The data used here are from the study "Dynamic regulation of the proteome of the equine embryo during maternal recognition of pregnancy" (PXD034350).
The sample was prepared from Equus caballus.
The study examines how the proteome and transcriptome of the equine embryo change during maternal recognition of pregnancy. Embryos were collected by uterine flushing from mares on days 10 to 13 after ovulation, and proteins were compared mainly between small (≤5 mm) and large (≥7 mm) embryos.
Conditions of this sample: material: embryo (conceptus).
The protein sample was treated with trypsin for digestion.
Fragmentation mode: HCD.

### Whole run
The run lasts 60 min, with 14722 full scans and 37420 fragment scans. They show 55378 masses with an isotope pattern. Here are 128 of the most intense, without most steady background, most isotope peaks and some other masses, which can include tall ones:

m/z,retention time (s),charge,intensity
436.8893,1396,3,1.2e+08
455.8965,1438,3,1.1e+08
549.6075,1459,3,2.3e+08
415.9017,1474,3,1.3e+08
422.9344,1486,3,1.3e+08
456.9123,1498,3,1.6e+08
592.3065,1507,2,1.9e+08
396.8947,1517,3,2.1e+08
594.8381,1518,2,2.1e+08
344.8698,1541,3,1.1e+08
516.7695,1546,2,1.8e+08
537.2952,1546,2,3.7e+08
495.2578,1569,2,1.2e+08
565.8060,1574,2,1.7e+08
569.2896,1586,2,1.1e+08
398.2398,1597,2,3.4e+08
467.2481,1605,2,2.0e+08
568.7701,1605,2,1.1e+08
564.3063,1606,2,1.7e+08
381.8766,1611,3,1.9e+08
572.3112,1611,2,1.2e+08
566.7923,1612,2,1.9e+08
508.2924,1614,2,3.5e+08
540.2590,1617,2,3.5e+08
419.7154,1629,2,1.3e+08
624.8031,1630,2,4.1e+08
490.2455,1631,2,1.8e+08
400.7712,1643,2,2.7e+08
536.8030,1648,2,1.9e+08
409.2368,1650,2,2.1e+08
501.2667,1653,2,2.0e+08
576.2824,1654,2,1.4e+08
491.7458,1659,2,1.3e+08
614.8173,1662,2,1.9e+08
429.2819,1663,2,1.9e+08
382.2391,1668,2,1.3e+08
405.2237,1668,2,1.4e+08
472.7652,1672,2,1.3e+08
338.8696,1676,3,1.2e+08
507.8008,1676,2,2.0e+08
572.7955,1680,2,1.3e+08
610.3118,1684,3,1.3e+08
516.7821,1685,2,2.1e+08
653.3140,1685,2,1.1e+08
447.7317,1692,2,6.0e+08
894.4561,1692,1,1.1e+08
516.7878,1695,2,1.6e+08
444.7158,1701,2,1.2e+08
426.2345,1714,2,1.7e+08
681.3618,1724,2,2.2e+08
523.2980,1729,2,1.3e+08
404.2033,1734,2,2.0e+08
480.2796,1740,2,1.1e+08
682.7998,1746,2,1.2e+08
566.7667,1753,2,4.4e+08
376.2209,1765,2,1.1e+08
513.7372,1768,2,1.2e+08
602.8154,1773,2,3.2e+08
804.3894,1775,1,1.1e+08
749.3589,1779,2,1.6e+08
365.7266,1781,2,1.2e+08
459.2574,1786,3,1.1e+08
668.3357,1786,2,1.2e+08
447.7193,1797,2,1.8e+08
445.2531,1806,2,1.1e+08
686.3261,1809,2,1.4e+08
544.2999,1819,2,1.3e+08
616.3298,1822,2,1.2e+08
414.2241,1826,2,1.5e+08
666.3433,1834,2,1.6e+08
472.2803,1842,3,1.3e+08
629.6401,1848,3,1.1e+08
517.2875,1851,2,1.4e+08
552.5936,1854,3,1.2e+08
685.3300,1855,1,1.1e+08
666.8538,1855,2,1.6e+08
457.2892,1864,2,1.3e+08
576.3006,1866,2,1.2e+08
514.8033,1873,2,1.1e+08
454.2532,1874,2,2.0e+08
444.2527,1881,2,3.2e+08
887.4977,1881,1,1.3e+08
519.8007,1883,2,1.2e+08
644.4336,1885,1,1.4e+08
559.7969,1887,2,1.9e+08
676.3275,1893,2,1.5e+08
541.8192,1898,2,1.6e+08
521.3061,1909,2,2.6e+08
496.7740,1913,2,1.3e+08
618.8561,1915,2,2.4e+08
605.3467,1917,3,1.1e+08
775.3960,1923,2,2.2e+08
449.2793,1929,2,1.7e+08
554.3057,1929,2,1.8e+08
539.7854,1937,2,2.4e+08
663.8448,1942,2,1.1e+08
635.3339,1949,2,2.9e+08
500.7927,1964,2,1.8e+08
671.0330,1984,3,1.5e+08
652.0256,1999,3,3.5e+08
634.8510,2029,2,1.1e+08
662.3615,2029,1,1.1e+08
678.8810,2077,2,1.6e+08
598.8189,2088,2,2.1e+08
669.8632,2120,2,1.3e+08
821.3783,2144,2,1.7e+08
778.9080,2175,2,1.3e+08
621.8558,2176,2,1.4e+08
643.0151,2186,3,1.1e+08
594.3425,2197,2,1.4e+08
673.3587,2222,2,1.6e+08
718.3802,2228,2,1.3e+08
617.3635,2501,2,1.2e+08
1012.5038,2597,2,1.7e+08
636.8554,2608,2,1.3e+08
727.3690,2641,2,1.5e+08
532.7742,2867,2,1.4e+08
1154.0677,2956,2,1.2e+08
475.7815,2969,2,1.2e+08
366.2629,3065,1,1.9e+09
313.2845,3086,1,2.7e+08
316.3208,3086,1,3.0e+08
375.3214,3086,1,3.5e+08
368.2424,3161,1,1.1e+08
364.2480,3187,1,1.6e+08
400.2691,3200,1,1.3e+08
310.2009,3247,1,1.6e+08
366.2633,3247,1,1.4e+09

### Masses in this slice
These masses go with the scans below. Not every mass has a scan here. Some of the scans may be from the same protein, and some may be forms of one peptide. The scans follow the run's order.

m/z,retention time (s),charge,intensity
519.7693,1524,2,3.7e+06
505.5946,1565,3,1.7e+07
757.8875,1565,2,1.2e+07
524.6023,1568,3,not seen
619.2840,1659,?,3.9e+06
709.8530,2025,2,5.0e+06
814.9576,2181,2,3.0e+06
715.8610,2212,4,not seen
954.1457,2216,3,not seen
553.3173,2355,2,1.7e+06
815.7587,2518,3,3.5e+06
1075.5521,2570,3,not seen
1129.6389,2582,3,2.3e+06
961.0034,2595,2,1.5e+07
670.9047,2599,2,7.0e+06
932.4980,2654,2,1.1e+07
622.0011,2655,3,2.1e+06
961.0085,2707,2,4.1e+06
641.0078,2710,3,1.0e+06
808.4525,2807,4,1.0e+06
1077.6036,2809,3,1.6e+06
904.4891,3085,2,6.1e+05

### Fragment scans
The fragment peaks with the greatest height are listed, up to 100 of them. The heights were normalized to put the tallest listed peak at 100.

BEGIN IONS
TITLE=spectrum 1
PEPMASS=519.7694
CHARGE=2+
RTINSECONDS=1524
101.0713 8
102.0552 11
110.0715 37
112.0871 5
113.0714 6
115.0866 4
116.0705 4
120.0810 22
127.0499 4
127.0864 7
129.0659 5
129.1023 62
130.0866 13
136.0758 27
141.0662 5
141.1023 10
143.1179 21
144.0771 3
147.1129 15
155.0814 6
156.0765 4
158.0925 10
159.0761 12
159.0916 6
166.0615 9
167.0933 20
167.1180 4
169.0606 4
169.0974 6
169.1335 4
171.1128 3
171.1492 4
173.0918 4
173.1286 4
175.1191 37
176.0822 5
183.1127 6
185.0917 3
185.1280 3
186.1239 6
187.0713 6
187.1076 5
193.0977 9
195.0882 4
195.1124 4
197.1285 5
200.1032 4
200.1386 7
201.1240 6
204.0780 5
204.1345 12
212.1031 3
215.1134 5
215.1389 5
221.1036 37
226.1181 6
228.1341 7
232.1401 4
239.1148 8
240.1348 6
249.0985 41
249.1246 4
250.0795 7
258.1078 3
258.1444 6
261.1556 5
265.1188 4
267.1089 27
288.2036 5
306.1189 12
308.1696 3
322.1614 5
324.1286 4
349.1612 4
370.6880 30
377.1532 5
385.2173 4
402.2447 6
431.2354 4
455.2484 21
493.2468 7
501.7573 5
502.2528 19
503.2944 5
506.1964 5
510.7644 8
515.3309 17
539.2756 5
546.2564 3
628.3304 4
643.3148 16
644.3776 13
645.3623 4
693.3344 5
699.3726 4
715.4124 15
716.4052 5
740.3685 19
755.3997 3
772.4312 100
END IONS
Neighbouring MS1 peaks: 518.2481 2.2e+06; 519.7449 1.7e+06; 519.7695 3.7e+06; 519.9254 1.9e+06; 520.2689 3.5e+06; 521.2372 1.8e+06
Call: EHGAELNLR (high)
Source protein: Glucose-6-phosphate isomerase (GPI, A0A9L0SXU9)
Ion assignments: a1 (102.0552), imm. H (110.0715), imm. R-NH3 (112.0871), y1-NH3 (158.0925), y1 (175.1191), a2 (239.1148), b2-H2O (249.0985), internal GAE (258.1078), b2 (267.1089), y2 (288.2036), b3-H2O (306.1189), b3 (324.1286), b4-H2O (377.1532), y3-NH3 (385.2173), y3 (402.2447), y8^2+ (455.2484), b5-H2O (506.1964), p-H2O^2+ (510.7644), y4 (515.3309), y5 (644.3776), y6 (715.4124), y7-NH3 (755.3997), y7 (772.4312)

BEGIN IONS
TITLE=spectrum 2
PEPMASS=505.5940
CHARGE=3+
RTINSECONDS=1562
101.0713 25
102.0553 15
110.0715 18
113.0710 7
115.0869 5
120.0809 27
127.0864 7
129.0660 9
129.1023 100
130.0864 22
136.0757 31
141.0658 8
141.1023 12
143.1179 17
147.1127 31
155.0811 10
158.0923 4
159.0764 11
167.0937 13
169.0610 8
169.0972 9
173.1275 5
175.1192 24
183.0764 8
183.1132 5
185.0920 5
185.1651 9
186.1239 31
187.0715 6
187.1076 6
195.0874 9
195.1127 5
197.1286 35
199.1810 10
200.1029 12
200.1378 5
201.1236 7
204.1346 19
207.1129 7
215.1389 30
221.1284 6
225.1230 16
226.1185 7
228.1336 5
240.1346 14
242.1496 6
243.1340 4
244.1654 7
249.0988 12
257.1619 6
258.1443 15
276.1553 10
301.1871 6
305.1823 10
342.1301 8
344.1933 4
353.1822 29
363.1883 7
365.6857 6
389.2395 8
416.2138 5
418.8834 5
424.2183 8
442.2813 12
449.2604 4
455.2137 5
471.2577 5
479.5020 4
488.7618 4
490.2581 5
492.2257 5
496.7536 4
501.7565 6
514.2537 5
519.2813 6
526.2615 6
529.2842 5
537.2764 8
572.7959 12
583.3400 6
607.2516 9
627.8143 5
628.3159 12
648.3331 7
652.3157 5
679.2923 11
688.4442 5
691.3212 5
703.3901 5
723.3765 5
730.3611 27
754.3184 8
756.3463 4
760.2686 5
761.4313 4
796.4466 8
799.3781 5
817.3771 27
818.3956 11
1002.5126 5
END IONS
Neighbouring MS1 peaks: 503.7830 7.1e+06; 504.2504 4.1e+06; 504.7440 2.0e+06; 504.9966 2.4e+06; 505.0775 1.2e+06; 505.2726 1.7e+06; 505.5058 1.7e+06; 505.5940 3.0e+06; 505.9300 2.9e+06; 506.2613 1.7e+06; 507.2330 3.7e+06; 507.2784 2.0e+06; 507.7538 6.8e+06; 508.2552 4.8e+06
Call: ELQAAGKSPEDIEK (high)
Source protein: Glucose-6-phosphate isomerase (GPI, A0A9L0SXU9)
Ion assignments: imm. Q (101.0713), a1 (102.0553), y1-H2O (129.1023), y1-NH3 (130.0864), y1 (147.1127), internal AAG (200.1029), a2 (215.1389), b2-H2O (225.1230), b2 (243.1340), internal AGK (257.1619), y2-H2O (258.1443), y2 (276.1553), internal PED (342.1301), internal AGKS (344.1933), b3-H2O (353.1822), y6^2+ (365.6857), y3 (389.2395), b4-H2O (424.2183), internal PEDI (455.2137), y9^2+ (501.7565), y10^2+ (537.2764), y11^2+ (572.7959), y12-H2O^2+ (627.8143), y12-NH3^2+ (628.3159), y6 (730.3611), y7-H2O (799.3781), y9 (1002.5126)

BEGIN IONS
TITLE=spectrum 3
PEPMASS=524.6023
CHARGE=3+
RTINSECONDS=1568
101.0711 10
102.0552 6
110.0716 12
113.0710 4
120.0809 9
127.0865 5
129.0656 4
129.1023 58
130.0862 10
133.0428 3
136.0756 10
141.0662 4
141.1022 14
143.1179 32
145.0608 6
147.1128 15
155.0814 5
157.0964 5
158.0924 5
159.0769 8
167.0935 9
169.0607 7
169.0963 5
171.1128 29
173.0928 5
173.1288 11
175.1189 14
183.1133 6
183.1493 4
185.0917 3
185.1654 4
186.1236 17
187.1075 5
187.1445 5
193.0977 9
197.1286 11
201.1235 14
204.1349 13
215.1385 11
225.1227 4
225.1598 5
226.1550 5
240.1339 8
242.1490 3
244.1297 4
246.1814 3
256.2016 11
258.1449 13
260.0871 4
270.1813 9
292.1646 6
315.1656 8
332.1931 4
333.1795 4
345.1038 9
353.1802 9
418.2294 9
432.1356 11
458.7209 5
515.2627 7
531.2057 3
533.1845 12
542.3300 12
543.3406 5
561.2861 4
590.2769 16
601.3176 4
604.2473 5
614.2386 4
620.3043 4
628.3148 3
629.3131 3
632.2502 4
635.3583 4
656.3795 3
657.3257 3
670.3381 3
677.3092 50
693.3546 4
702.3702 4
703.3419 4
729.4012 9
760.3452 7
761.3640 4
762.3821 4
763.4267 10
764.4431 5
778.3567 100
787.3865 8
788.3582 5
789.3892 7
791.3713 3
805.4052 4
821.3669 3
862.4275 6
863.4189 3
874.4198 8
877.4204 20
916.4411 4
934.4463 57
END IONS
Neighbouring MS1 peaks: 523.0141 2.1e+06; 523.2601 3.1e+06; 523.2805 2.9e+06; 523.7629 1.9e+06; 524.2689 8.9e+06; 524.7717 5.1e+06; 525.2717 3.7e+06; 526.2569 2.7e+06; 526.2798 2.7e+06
Call: ELQAAGKSPEDIE(+57.02)K (very low) or ELQAAGKSPED(+57.02)IEK (very low)
The fragments leave the site open.
Source protein: Glucose-6-phosphate isomerase (GPI, A0A9L0SXU9), if the peptide is right
Ion assignments under the best match: imm. Q (101.0711), a1 (102.0552), y1-H2O (129.1023), y1-NH3 (130.0862), y1 (147.1128), y2^2+ (167.0935), a2 (215.1385), b2-H2O (225.1227), y2-H2O (315.1656), y2 (333.1795), b3-H2O (353.1802), y4 (561.2861), y11^2+ (601.3176), b12^2+ (620.3043), y6 (787.3865), y7 (874.4198)

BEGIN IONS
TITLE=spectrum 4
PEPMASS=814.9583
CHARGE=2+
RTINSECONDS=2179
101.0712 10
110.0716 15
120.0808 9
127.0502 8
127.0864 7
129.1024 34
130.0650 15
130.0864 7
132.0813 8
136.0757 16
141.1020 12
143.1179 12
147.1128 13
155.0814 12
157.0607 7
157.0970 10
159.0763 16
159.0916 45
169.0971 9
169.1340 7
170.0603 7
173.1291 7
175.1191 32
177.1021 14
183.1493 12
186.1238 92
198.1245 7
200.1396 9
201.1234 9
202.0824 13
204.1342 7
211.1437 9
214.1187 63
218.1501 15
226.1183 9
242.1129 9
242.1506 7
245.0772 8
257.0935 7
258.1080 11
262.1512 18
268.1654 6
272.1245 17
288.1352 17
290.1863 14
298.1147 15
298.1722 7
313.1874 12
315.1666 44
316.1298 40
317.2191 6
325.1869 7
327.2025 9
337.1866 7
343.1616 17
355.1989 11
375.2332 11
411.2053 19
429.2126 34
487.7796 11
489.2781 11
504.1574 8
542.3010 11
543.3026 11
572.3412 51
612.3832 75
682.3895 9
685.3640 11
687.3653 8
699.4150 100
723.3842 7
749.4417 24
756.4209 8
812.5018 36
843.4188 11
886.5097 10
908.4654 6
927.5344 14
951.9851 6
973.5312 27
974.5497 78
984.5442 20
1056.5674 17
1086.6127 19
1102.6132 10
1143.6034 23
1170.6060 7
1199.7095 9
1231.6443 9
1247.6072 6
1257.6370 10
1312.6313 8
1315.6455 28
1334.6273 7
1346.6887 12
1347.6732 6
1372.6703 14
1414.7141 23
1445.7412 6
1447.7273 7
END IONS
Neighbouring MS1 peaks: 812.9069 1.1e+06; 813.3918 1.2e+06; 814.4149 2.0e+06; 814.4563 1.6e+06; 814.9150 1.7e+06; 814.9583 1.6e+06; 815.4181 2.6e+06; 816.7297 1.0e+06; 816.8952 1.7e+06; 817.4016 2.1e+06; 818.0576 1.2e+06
Call: EWLLLSAKDPSAVAK at M+1 (high)
Source protein: Glucose-6-phosphate isomerase (GPI, A0A9L0SXU9)
Ion assignments: y1-H2O (129.1024), y1-NH3 (130.0864), y1 (147.1128), imm. W (159.0916), y2-H2O (200.1396), y2-NH3 (201.1234), y2 (218.1501), internal AVA (242.1506), a2 (288.1352), b2-H2O (298.1147), internal AKD (315.1666), b2 (316.1298), y3 (317.2191), internal PSAV (355.1989), b3-H2O (411.2053), b3 (429.2126), b4 (542.3010), b4 iso1 (543.3026), y6 (572.3412), y7 (687.3653), y9 (886.5097), y10 (973.5312), b9 (1056.5674), y11 (1086.6127), y12 (1199.7095)

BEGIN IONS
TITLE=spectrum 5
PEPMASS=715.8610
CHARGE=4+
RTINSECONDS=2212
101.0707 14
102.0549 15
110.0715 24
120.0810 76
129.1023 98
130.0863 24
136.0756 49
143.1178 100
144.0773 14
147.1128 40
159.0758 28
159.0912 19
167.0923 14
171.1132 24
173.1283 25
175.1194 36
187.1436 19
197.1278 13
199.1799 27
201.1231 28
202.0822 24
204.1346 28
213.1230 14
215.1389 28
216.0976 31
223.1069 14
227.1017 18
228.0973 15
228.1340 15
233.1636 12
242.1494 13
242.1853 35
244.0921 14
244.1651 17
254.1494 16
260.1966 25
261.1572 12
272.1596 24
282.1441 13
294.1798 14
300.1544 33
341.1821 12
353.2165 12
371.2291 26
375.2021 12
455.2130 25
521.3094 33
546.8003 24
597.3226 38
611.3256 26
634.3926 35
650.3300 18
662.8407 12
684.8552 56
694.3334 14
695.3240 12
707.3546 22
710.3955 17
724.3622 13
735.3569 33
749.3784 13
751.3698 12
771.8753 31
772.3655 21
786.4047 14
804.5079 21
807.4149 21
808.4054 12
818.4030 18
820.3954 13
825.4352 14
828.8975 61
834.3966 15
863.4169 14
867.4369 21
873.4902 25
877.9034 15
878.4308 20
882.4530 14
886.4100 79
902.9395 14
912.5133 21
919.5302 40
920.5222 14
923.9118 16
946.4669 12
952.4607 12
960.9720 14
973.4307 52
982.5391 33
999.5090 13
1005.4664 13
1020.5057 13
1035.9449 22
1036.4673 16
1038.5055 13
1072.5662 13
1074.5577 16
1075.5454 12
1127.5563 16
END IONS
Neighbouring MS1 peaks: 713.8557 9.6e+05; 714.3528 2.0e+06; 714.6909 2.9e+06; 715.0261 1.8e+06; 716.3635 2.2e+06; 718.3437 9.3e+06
Call: KIEPELDGSSAVTSHDSSTN(+0.98)GLINFIK (fairly high)
Source protein: Glucose-6-phosphate isomerase (GPI, A0A9L0SXU9)
Ion assignments: imm. E (102.0549), imm. H (110.0715), imm. F (120.0810), y1-H2O (129.1023), y1-NH3 (130.0863), y1 (147.1128), y3^2+ (204.1346), b2 (242.1853), internal AVT-H2O (254.1494), y2 (260.1966), y4^2+ (261.1572), internal AVT (272.1596), b3-H2O (353.2165), b3 (371.2291), internal INF (375.2021), internal PELD (455.2130), y4 (521.3094), b5 (597.3226), y5 (634.3926), b6 (710.3955), y7 (804.5079), b7-H2O (807.4149), b7-NH3 (808.4054), b7 (825.4352), y16^2+ (867.4369), b8 (882.4530), y8 (919.5302), y18^2+ (946.4669), b9-NH3 (952.4607), b10-H2O (1038.5055), b11 (1127.5563)

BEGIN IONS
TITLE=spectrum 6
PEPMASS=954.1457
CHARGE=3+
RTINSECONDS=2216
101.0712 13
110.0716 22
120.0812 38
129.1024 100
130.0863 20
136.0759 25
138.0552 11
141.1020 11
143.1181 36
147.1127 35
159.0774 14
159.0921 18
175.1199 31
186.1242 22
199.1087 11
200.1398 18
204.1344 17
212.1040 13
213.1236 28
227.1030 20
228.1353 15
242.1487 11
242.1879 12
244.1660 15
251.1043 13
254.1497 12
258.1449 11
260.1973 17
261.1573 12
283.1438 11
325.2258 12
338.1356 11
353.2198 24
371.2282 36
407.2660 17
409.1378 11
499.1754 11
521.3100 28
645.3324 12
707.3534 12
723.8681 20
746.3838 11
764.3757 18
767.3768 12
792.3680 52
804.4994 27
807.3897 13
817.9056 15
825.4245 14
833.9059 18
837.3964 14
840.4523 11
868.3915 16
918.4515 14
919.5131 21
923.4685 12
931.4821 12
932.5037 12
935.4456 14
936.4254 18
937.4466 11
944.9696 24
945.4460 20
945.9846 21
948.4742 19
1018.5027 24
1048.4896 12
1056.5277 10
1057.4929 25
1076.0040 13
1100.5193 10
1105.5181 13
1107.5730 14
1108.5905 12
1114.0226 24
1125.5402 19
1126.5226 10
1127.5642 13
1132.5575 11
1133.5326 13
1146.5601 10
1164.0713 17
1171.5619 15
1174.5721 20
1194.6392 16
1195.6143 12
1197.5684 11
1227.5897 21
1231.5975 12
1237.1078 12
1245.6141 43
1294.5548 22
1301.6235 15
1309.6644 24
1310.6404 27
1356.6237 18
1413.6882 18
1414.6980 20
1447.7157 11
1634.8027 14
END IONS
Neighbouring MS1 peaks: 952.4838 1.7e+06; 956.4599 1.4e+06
The same neutral mass as scan 5, in a different charge state and at about the same time. The peaks in common include that scan's b11, y1, y2, y3^2+, y4, y4^2+, y7 and y8.
Call: KIEPELDGSSAVTSHDSSTN(+0.98)GLINFIK (high)
Source protein: Glucose-6-phosphate isomerase (GPI, A0A9L0SXU9)
Ion assignments: imm. H (110.0716), imm. F (120.0812), y1-H2O (129.1024), y1-NH3 (130.0863), y1 (147.1127), internal SA (159.0774), internal EP-CO (199.1087), internal IN-CO (200.1398), y3^2+ (204.1344), internal EP (227.1030), internal IN (228.1353), b2 (242.1879), internal SAV (258.1449), y2 (260.1973), y4^2+ (261.1573), b3-H2O (353.2198), b3 (371.2282), y3 (407.2660), y4 (521.3100), y13^2+ (723.8681), y14^2+ (767.3768), y7 (804.4994), y15^2+ (817.9056), b7 (825.4245), b16^2+ (833.9059), y8 (919.5131), p-NH3^3+ (948.4742), y20^2+ (1018.5027), b21-H2O^2+ (1048.4896), b10 (1056.5277), b21^2+ (1057.4929), y21^2+ (1076.0040), b22-NH3^2+ (1105.5181), b22^2+ (1114.0226), b11 (1127.5642), y22^2+ (1132.5575), y11 (1194.6392), b24^2+ (1227.5897), y24-NH3^2+ (1237.1078), y24^2+ (1245.6141), y25-NH3^2+ (1301.6235), y12 (1309.6644), b13-NH3 (1310.6404), b14 (1414.6980), y15 (1634.8027)

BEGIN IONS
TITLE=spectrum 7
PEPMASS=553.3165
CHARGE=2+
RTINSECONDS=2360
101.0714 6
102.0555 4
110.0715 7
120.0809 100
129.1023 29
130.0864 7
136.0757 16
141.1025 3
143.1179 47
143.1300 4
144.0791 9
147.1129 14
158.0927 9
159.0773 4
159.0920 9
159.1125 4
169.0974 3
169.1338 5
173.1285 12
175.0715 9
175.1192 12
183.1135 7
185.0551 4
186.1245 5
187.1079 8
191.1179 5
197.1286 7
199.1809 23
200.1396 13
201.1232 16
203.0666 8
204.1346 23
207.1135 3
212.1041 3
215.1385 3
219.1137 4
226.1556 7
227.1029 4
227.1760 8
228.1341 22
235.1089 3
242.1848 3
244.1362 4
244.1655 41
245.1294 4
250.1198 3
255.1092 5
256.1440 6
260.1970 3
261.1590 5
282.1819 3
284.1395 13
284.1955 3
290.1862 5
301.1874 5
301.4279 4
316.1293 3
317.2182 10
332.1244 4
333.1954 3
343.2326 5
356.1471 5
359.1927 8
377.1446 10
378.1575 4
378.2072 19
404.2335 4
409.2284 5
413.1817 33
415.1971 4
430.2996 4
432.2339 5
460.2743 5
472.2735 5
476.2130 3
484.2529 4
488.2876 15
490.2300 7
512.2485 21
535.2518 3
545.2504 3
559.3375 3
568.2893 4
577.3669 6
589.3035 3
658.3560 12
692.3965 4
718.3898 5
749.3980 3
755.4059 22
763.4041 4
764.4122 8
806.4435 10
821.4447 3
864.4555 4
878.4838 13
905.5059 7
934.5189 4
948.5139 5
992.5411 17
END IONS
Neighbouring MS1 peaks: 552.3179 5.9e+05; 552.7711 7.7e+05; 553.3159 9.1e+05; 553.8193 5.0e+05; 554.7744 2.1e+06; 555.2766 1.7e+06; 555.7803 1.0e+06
Call: unidentified

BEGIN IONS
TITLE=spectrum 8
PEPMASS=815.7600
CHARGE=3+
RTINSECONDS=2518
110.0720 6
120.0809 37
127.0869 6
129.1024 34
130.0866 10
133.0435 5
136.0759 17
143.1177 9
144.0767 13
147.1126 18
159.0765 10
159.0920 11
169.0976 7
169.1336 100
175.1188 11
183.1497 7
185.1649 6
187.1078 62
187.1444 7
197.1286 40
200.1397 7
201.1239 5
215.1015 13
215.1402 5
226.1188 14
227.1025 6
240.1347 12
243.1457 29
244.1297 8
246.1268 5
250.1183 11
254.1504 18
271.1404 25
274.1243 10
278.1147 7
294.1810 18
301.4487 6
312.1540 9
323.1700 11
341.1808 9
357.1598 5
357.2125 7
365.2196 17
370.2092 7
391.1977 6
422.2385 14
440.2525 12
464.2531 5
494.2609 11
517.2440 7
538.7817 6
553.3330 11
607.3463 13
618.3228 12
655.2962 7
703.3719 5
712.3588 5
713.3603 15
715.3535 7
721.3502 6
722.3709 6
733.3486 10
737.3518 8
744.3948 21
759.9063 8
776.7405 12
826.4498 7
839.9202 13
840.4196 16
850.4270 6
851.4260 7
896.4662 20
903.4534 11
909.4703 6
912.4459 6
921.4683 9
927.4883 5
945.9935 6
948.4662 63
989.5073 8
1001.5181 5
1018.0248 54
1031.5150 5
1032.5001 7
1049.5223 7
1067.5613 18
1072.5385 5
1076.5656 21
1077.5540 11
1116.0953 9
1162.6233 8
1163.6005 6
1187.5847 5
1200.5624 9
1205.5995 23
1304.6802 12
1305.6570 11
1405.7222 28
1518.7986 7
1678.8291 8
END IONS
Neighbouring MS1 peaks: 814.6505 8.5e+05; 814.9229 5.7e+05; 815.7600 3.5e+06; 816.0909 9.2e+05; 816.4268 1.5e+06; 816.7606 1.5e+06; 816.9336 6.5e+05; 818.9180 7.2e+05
Call: DVPVGSVIC(+57.02)ITVEKPEDIEAFK (high)
Source protein: Acetyltransferase component of pyruvate dehydrogenase complex (DLAT, A0A9L0TBB9)
Ion assignments: imm. F (120.0809), y1-H2O (129.1024), y1-NH3 (130.0866), imm. C(cam) (133.0435), y1 (147.1126), internal VP-CO (169.1336), a2 (187.1078), internal IT-CO (187.1444), internal VP (197.1286), internal TV (201.1239), b2 (215.1015), internal IT (215.1402), internal VGS-H2O (226.1188), internal PE (227.1025), internal VGS (244.1297), internal IC(+57.02)-CO (246.1268), internal PVG (254.1504), internal IC(+57.02) (274.1243), y2 (294.1810), b3 (312.1540), internal PVGS (341.1808), internal VEK (357.2125), y3 (365.2196), internal PVGSV (440.2525), y4 (494.2609), y9^2+ (538.7817), internal PVGSVI (553.3330), y5 (607.3463), internal PEDIEA (655.2962), y12^2+ (703.3719), y6 (722.3709), y20^3+ (744.3948), y13^2+ (759.9063), y14^2+ (839.9202), y14^2+ iso1 (840.4196), y7 (851.4260), y15^2+ (896.4662), y16^2+ (945.9935), y8 (948.4662), y17^2+ (989.5073), y18^2+ (1018.0248), b19-NH3^2+ (1032.5001), y19^2+ (1067.5613), y9 (1076.5656), y20^2+ (1116.0953), y10-H2O (1187.5847), y10 (1205.5995), y11 (1304.6802), y12 (1405.7222), y13 (1518.7986), y14 (1678.8291)

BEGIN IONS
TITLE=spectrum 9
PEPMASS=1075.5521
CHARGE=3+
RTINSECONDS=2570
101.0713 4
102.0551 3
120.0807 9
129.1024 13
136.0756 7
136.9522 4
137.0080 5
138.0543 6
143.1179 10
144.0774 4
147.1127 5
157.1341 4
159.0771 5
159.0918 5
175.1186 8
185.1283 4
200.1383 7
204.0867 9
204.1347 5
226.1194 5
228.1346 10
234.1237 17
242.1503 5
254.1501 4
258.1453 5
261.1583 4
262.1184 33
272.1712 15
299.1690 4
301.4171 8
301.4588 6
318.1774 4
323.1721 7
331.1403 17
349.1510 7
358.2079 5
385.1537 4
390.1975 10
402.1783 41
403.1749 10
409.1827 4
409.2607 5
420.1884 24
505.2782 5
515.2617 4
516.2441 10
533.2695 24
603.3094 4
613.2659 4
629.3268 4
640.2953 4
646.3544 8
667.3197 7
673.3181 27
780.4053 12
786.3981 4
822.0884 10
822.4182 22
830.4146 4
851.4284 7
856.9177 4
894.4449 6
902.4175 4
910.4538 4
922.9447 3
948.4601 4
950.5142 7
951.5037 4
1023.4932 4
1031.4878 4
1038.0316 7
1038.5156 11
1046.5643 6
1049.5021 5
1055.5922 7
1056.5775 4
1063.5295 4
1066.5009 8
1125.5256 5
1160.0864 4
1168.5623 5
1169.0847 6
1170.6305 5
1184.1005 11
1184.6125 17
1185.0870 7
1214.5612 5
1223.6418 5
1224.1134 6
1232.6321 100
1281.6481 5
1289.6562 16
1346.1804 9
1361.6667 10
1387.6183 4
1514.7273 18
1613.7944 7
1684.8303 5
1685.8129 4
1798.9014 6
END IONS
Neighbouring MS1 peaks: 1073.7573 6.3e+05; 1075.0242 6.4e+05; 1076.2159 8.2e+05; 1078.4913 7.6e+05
Call: NFSAIINPPQAC(+57.02)ILAVGASEDRLLPADNEK at M+1 (high)
Source protein: Acetyltransferase component of pyruvate dehydrogenase complex (DLAT, A0A9L0TBB9)
Ion assignments: imm. Q (101.0713), imm. E (102.0551), imm. F (120.0807), y1-H2O (129.1024), y1 (147.1127), internal AI-CO (157.1341), internal SA (159.0771), internal AI (185.1283), internal IN-CO (200.1383), internal PQ (226.1194), internal IN (228.1346), a2 (234.1237), y2-H2O (258.1453), b2 (262.1184), internal AVGA (299.1690), internal PPQ (323.1721), b3-H2O (331.1403), b3 (349.1510), y3 (390.1975), b4-H2O (402.1783), b4 (420.1884), a5 (505.2782), b5-H2O (515.2617), b5-NH3 (516.2441), b5 (533.2695), b6-NH3 (629.3268), b6 (646.3544), internal PPQAC(+57.02)I (667.3197), y6 (673.3181), y7 (786.3981), y9 (1055.5922), y10 (1170.6305), y22^2+ (1184.1005), y22^2+ iso1 (1184.6125), y23-H2O^2+ (1223.6418), y23-NH3^2+ (1224.1134), y23^2+ (1232.6321), y11-H2O (1281.6481), y24^2+ (1289.6562), y25^2+ (1346.1804), y14 (1514.7273), y15 (1613.7944), y16 (1684.8303)

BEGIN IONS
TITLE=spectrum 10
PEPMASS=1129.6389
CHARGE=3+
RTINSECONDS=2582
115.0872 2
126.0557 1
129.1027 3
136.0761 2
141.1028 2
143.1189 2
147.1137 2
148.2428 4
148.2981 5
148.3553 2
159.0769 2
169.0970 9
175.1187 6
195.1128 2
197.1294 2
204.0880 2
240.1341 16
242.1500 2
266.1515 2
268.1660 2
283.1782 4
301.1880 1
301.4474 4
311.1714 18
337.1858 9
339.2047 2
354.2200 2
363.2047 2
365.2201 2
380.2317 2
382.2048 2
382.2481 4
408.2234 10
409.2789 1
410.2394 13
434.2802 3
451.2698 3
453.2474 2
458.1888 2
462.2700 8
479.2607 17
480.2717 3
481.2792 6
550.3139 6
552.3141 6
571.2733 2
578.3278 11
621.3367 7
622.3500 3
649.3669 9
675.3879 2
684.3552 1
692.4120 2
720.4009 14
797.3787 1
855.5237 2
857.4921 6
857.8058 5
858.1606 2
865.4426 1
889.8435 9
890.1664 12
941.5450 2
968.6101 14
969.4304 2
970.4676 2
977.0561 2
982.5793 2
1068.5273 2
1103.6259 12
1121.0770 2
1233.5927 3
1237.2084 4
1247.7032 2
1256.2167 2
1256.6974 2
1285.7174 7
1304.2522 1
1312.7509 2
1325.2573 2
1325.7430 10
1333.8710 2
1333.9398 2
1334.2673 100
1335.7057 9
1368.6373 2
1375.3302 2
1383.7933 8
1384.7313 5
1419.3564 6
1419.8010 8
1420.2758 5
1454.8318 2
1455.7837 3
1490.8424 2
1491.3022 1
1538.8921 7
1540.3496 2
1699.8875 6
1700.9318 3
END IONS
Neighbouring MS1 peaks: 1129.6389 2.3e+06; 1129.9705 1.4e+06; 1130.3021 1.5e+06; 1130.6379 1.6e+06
Call: AAPAPAAAVPPPAVPGVAPVPTGVFTDIPISNIRR (fairly high)
Source protein: Acetyltransferase component of pyruvate dehydrogenase complex (DLAT, A0A9L0TBB9)
Ion assignments: a2 (115.0872), internal AP-CO (141.1028), internal TG (159.0769), internal AP (169.0970), y1 (175.1187), internal PP (195.1128), internal VP (197.1294), b3 (240.1341), internal AAV (242.1500), internal PAP (266.1515), internal AVP (268.1660), a4 (283.1782), b4 (311.1714), internal APAP (337.1858), internal AAVP (339.2047), internal PPPA (363.2047), internal AVPP (365.2201), a5 (380.2317), b5 (408.2234), internal PAAAV (410.2394), a6 (451.2698), internal PPPAV (462.2700), b6 (479.2607), b8 (621.3367), a9 (692.4120), b9 (720.4009), y7 (855.5237), y17^2+ (941.5450), y8 (968.6101), y18^2+ (977.0561), y21^2+ (1103.6259), y24^2+ (1237.2084), y25^2+ (1285.7174), y26-H2O^2+ (1325.2573), y26-NH3^2+ (1325.7430), y26^2+ (1334.2673), y27^2+ (1383.7933), y29^2+ (1454.8318), y31^2+ (1538.8921)

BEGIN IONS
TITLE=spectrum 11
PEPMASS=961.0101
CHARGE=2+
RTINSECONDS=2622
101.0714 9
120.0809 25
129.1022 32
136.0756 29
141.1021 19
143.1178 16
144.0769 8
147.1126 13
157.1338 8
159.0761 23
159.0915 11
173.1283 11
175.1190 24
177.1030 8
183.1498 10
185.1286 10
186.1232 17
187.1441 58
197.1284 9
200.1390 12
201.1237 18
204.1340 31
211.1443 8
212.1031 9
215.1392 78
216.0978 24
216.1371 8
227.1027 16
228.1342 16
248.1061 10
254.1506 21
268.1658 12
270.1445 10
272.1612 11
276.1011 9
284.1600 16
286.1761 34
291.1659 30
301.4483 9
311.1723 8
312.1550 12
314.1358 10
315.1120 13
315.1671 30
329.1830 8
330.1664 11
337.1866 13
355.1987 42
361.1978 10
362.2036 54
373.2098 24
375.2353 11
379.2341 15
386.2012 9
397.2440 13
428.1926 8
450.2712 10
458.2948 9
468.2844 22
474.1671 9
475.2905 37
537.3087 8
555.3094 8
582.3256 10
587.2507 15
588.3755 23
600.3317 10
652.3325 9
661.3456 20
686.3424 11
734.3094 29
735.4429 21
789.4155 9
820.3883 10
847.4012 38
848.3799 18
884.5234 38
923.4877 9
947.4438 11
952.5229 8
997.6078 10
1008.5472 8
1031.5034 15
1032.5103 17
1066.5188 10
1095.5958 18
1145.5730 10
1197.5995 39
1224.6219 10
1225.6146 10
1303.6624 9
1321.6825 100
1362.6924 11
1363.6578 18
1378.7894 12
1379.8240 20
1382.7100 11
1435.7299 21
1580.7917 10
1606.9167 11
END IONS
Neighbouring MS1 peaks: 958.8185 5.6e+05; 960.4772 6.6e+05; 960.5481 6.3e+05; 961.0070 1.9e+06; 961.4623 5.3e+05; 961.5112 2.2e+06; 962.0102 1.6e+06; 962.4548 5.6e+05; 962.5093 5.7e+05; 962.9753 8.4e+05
Call: no peptide assigned

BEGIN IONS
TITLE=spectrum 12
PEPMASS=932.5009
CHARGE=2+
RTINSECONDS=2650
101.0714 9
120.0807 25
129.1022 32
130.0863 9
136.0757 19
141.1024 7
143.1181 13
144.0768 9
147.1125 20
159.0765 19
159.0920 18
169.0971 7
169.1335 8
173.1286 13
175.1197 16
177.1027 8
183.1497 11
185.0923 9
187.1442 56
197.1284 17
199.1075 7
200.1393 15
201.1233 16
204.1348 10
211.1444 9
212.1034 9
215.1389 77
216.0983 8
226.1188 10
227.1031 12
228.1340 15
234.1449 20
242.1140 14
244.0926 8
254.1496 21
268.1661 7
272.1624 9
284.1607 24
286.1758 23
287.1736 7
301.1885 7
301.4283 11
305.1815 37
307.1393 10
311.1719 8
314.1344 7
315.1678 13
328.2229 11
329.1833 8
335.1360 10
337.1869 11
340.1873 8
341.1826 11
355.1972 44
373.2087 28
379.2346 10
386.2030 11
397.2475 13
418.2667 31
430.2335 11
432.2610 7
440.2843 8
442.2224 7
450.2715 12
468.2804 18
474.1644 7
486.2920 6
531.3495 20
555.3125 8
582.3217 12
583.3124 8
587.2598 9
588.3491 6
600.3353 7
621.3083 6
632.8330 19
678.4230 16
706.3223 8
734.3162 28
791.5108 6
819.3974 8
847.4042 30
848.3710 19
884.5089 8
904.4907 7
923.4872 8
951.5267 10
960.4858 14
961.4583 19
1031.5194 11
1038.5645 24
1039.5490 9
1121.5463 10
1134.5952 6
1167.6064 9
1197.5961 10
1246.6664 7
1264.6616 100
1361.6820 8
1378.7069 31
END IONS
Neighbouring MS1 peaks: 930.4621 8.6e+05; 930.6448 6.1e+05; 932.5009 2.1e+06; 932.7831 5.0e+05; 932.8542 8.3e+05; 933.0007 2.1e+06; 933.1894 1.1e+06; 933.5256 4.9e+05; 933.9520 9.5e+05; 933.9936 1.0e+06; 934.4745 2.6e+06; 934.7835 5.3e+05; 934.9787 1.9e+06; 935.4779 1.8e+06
Call: TLASLNPESC(+57.02)LFIIASK (high)
Source protein: Glucose-6-phosphate isomerase (GPI, A0A9L0SXU9)
Ion assignments: imm. F (120.0807), y1-H2O (129.1022), y1-NH3 (130.0863), y1 (147.1125), internal AS (159.0765), internal SL-CO (173.1286), a2 (187.1442), b2-H2O (197.1284), internal PE-CO (199.1075), internal LN-CO (200.1393), internal SL (201.1233), internal NP (212.1034), b2 (215.1389), internal PE (227.1031), internal LN (228.1340), y2 (234.1449), internal LAS-H2O (254.1496), b3-H2O (268.1661), internal LAS (272.1624), b3 (286.1758), y3-H2O (287.1736), y3 (305.1815), internal PES (314.1344), internal SLN (315.1678), b4-H2O (355.1972), b4 (373.2087), internal ASLN (386.2030), y4 (418.2667), b5-H2O (468.2804), internal PESC(+57.02) (474.1644), b5 (486.2920), y5 (531.3495), b6-H2O (582.3217), b6-NH3 (583.3124), b6 (600.3353), y11^2+ (632.8330), y6 (678.4230), internal PESC(+57.02)LF (734.3162), p-H2O^2+ (923.4872), y8 (951.5267), y9 (1038.5645), y10 (1167.6064), y11 (1264.6616), y12-NH3 (1361.6820), y12 (1378.7069)

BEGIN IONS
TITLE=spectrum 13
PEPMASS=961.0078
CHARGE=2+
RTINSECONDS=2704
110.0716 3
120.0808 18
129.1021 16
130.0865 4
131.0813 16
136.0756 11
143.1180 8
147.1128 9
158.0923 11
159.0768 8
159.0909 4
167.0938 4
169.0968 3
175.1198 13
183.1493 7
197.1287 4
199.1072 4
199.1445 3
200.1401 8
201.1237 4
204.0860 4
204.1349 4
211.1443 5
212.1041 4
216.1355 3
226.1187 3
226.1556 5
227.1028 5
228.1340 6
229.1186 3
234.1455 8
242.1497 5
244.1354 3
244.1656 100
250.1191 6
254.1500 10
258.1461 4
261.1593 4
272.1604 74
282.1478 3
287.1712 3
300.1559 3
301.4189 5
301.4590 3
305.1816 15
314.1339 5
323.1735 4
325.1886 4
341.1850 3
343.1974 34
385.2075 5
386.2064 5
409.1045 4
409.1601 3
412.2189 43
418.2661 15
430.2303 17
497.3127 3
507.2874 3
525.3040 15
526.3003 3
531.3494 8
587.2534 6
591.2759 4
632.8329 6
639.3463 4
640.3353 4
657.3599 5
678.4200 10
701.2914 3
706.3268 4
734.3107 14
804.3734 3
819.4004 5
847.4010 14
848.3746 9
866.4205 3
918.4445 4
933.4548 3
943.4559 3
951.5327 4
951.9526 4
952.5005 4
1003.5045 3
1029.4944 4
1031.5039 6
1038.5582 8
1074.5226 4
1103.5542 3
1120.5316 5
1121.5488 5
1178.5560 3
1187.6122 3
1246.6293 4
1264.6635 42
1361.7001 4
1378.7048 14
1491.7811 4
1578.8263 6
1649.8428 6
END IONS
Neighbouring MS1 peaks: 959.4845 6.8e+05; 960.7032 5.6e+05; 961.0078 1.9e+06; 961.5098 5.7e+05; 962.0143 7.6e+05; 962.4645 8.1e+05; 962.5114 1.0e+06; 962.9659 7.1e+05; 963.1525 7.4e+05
Relative to scan 12, the neutral mass is about 57.01 Da heavier. The peaks in common include that scan's y4, y5, y6, y8, y9, y11, y11^2+ and y12. Shifted by that mass: scan 12's b2 to 272.1604, b3 to 343.1974, b4 to 430.2303, b6 to 657.3599.
Call: (+57.02)-TLASLNPESC(+57.02)LFIIASK (medium)
Source protein: Glucose-6-phosphate isomerase (GPI, A0A9L0SXU9), if the peptide is right
Ion assignments: imm. F (120.0808), y1-H2O (129.1021), y1-NH3 (130.0865), a1 (131.0813), y1 (147.1128), b1 (159.0768), internal PE-CO (199.1072), internal LN-CO (200.1401), internal SL (201.1237), internal NP (212.1041), y2-H2O (216.1355), internal PE (227.1028), internal LN (228.1340), y2 (234.1455), a2 (244.1656), b2-H2O (254.1500), internal LF (261.1593), b2 (272.1604), y3-H2O (287.1712), y3 (305.1816), internal PES (314.1339), b3-H2O (325.1886), b3 (343.1974), internal ASLN (386.2064), b4-H2O (412.2189), y4 (418.2661), b4 (430.2303), b5-H2O (525.3040), y5 (531.3494), internal PESC(+57.02)L (587.2534), y11^2+ (632.8329), b6-H2O (639.3463), b6-NH3 (640.3353), b6 (657.3599), y6 (678.4200), b8-NH3 (866.4205), y8 (951.5327), p-NH3^2+ (952.5005), y9 (1038.5582), y11 (1264.6635), y12 (1378.7048), y13 (1491.7811), y14 (1578.8263), y15 (1649.8428)

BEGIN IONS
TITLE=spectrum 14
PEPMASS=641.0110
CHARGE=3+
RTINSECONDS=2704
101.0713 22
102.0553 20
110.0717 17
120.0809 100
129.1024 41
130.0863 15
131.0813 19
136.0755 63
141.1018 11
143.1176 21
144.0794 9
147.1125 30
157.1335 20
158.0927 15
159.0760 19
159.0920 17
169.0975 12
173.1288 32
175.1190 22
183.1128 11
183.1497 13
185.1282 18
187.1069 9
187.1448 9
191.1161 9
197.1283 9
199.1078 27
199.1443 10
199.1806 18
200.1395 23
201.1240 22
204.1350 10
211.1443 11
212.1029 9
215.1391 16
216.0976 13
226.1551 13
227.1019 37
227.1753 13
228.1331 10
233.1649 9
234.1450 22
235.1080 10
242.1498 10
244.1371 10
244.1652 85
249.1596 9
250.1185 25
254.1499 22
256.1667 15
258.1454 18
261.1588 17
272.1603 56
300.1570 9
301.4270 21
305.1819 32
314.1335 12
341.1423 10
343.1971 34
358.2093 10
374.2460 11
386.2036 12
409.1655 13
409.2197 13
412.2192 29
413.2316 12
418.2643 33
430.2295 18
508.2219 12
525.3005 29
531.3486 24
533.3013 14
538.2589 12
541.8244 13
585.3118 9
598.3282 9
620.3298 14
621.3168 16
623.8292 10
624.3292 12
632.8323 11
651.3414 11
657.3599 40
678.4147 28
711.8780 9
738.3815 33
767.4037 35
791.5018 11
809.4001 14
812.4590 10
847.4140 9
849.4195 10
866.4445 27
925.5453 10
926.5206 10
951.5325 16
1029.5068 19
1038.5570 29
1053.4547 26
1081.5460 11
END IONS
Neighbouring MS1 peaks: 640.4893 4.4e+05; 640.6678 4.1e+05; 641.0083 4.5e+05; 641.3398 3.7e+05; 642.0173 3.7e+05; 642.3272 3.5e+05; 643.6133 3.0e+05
Relative to scan 12, this peptide measures about 57.02 Da heavier. Recurring here: that scan's y2, y3, y4, y5, y6, y8, y9 and y11^2+. Moved by the same mass: that scan's b2 to 272.1603, b3 to 343.1971, b4 to 430.2295, b6 to 657.3599.
Call: (+57.02)-TLASLNPESC(+57.02)LFIIASK (fairly high)
Source protein: Glucose-6-phosphate isomerase (GPI, A0A9L0SXU9)
Ion assignments: imm. E (102.0553), imm. F (120.0809), y1-H2O (129.1024), y1-NH3 (130.0863), a1 (131.0813), y1 (147.1125), b1 (159.0760), y4-NH3^2+ (201.1240), y2 (234.1450), a2 (244.1652), b2-H2O (254.1499), b2 (272.1603), y3 (305.1819), internal PES (314.1335), internal NPE (341.1423), b3 (343.1971), internal LFI (374.2460), internal ASLN (386.2036), b4-H2O (412.2192), y4 (418.2643), b4 (430.2295), internal SC(+57.02)LF (508.2219), b5-H2O (525.3005), y5 (531.3486), y11-H2O^2+ (623.8292), y11-H2O^2+ iso1 (624.3292), y11^2+ (632.8323), b6 (657.3599), y6 (678.4147), y7 (791.5018), y8 (951.5325), y9 (1038.5570)

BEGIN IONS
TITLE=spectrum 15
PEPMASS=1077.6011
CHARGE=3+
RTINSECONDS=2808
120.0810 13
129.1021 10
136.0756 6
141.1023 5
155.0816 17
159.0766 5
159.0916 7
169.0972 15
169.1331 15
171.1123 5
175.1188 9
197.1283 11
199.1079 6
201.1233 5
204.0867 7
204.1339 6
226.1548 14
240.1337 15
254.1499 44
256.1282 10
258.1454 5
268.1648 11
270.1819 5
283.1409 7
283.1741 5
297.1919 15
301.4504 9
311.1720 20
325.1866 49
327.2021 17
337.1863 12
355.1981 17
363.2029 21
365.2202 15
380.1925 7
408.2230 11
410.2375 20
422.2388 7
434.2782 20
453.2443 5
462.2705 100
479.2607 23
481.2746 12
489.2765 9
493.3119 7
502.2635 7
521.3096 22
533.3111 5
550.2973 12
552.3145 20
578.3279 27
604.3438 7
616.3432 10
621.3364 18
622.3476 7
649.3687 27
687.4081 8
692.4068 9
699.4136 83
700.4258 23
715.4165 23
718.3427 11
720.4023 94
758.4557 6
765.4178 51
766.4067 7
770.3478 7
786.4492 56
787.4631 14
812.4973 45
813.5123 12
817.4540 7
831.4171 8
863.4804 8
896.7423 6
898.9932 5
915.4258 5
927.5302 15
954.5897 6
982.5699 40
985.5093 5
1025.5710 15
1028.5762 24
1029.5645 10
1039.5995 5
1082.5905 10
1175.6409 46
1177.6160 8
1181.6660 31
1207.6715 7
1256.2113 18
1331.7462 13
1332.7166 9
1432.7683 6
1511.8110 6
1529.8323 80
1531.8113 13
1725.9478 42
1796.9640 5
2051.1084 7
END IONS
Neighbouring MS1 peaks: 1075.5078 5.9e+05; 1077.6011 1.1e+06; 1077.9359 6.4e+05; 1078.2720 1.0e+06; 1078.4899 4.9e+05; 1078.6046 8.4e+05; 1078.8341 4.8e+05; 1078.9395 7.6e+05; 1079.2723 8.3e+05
Against scan 10, this peptide measures about 156.11 Da lighter. Shared peaks include that scan's b3, b4, b5, b6, b8, b9 and y1. Shifted by that mass, divided by the ion's charge: scan 10's y7 to 699.4136 (y6 here), y8 to 812.4973 (y7 here), y17^2+ to 863.4804 (y16^2+ here), y18^2+ to 898.9932 (y17^2+ here), y21^2+ to 1025.5710 (y20^2+ here).
Call: AAPAPAAAVPPPAVPGVAPVPTGVFTDIPISNIR (high)
Source protein: Acetyltransferase component of pyruvate dehydrogenase complex (DLAT, A0A9L0TBB9)
Ion assignments: imm. F (120.0810), internal AP-CO (141.1023), internal PG (155.0816), internal TG (159.0766), internal AP (169.0972), internal VP-CO (169.1331), internal AV (171.1123), y1 (175.1188), internal VP (197.1283), internal PT (199.1079), internal IS (201.1233), b3 (240.1337), internal VPG (254.1499), internal PTG (256.1282), internal TGV (258.1454), internal AVP (268.1648), a4 (283.1741), b4 (311.1720), internal AVPG (325.1866), internal APAP (337.1863), internal VPTG (355.1981), internal PPPA (363.2029), internal AVPP (365.2202), b5 (408.2230), internal PAAAV (410.2375), internal PAVPG (422.2388), internal PPPAV (462.2705), b6 (479.2607), y4 (489.2765), internal PTGVF (502.2635), internal PAVPGV (521.3096), b7 (550.2973), b8 (621.3364), a9 (692.4068), y6 (699.4136), b9 (720.4023), y14^2+ (765.4178), y7 (812.4973), b10 (817.4540), y16^2+ (863.4804), y17^2+ (898.9932), y8 (927.5302), y20^2+ (1025.5710), y9 (1028.5762), b13 (1082.5905), y10 (1175.6409), b14 (1181.6660), y24^2+ (1207.6715), y25^2+ (1256.2113), y13 (1432.7683), y14-H2O (1511.8110), y14 (1529.8323), y16 (1725.9478)

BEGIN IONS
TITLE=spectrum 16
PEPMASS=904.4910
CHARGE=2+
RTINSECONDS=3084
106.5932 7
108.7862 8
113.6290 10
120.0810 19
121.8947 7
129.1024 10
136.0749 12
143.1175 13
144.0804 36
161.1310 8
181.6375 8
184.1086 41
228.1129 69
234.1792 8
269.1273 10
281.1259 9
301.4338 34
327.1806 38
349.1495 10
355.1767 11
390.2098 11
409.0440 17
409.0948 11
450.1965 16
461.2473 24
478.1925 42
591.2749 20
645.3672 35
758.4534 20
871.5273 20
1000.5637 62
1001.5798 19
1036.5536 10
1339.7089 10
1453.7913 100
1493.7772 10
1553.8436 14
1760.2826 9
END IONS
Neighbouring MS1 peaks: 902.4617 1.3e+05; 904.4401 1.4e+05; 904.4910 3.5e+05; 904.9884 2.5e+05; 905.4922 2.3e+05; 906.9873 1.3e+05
Call: no confident match

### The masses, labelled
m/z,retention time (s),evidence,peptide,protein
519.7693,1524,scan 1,EHGAELNLR,GPI
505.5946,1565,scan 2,ELQAAGKSPEDIEK,GPI
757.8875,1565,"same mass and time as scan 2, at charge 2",ELQAAGKSPEDIEK,GPI
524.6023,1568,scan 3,ELQAAGKSPEDIE(+57.02)K (only a guess),"GPI, if the peptide is right"
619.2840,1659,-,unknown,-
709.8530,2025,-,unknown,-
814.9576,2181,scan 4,EWLLLSAKDPSAVAK at M+1,GPI
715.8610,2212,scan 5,KIEPELDGSSAVTSHDSSTN(+0.98)GLINFIK,GPI
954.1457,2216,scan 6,KIEPELDGSSAVTSHDSSTN(+0.98)GLINFIK,GPI
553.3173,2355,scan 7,unknown,-
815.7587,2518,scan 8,DVPVGSVIC(+57.02)ITVEKPEDIEAFK,DLAT
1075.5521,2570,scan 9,NFSAIINPPQAC(+57.02)ILAVGASEDRLLPADNEK at M+1,DLAT
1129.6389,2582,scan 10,AAPAPAAAVPPPAVPGVAPVPTGVFTDIPISNIRR,DLAT
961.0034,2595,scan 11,unknown,-
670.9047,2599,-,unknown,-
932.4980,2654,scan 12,TLASLNPESC(+57.02)LFIIASK,GPI
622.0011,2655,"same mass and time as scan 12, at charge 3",TLASLNPESC(+57.02)LFIIASK,GPI
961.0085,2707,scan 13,(+57.02)-TLASLNPESC(+57.02)LFIIASK (uncertain),"GPI, if the peptide is right"
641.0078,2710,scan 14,(+57.02)-TLASLNPESC(+57.02)LFIIASK,GPI
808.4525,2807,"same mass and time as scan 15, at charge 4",AAPAPAAAVPPPAVPGVAPVPTGVFTDIPISNIR,DLAT
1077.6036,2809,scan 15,AAPAPAAAVPPPAVPGVAPVPTGVFTDIPISNIR,DLAT
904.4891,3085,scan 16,unknown,-

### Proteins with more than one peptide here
- Scans 1, 2, 4, 5, 6, 12 and 14: 5 peptides of Glucose-6-phosphate isomerase (GPI, A0A9L0SXU9). These scans cover residues 107-115, 283-299, 315-329, 536-549 and 612-638 of its 646 residues. Scans 3 and 13 may belong here too.
- Scans 8, 9, 10 and 15: 4 peptides of Acetyltransferase component of pyruvate dehydrogenase complex (DLAT, A0A9L0TBB9). These scans cover residues 156-177, 412-446 and 591-620 of its 663 residues.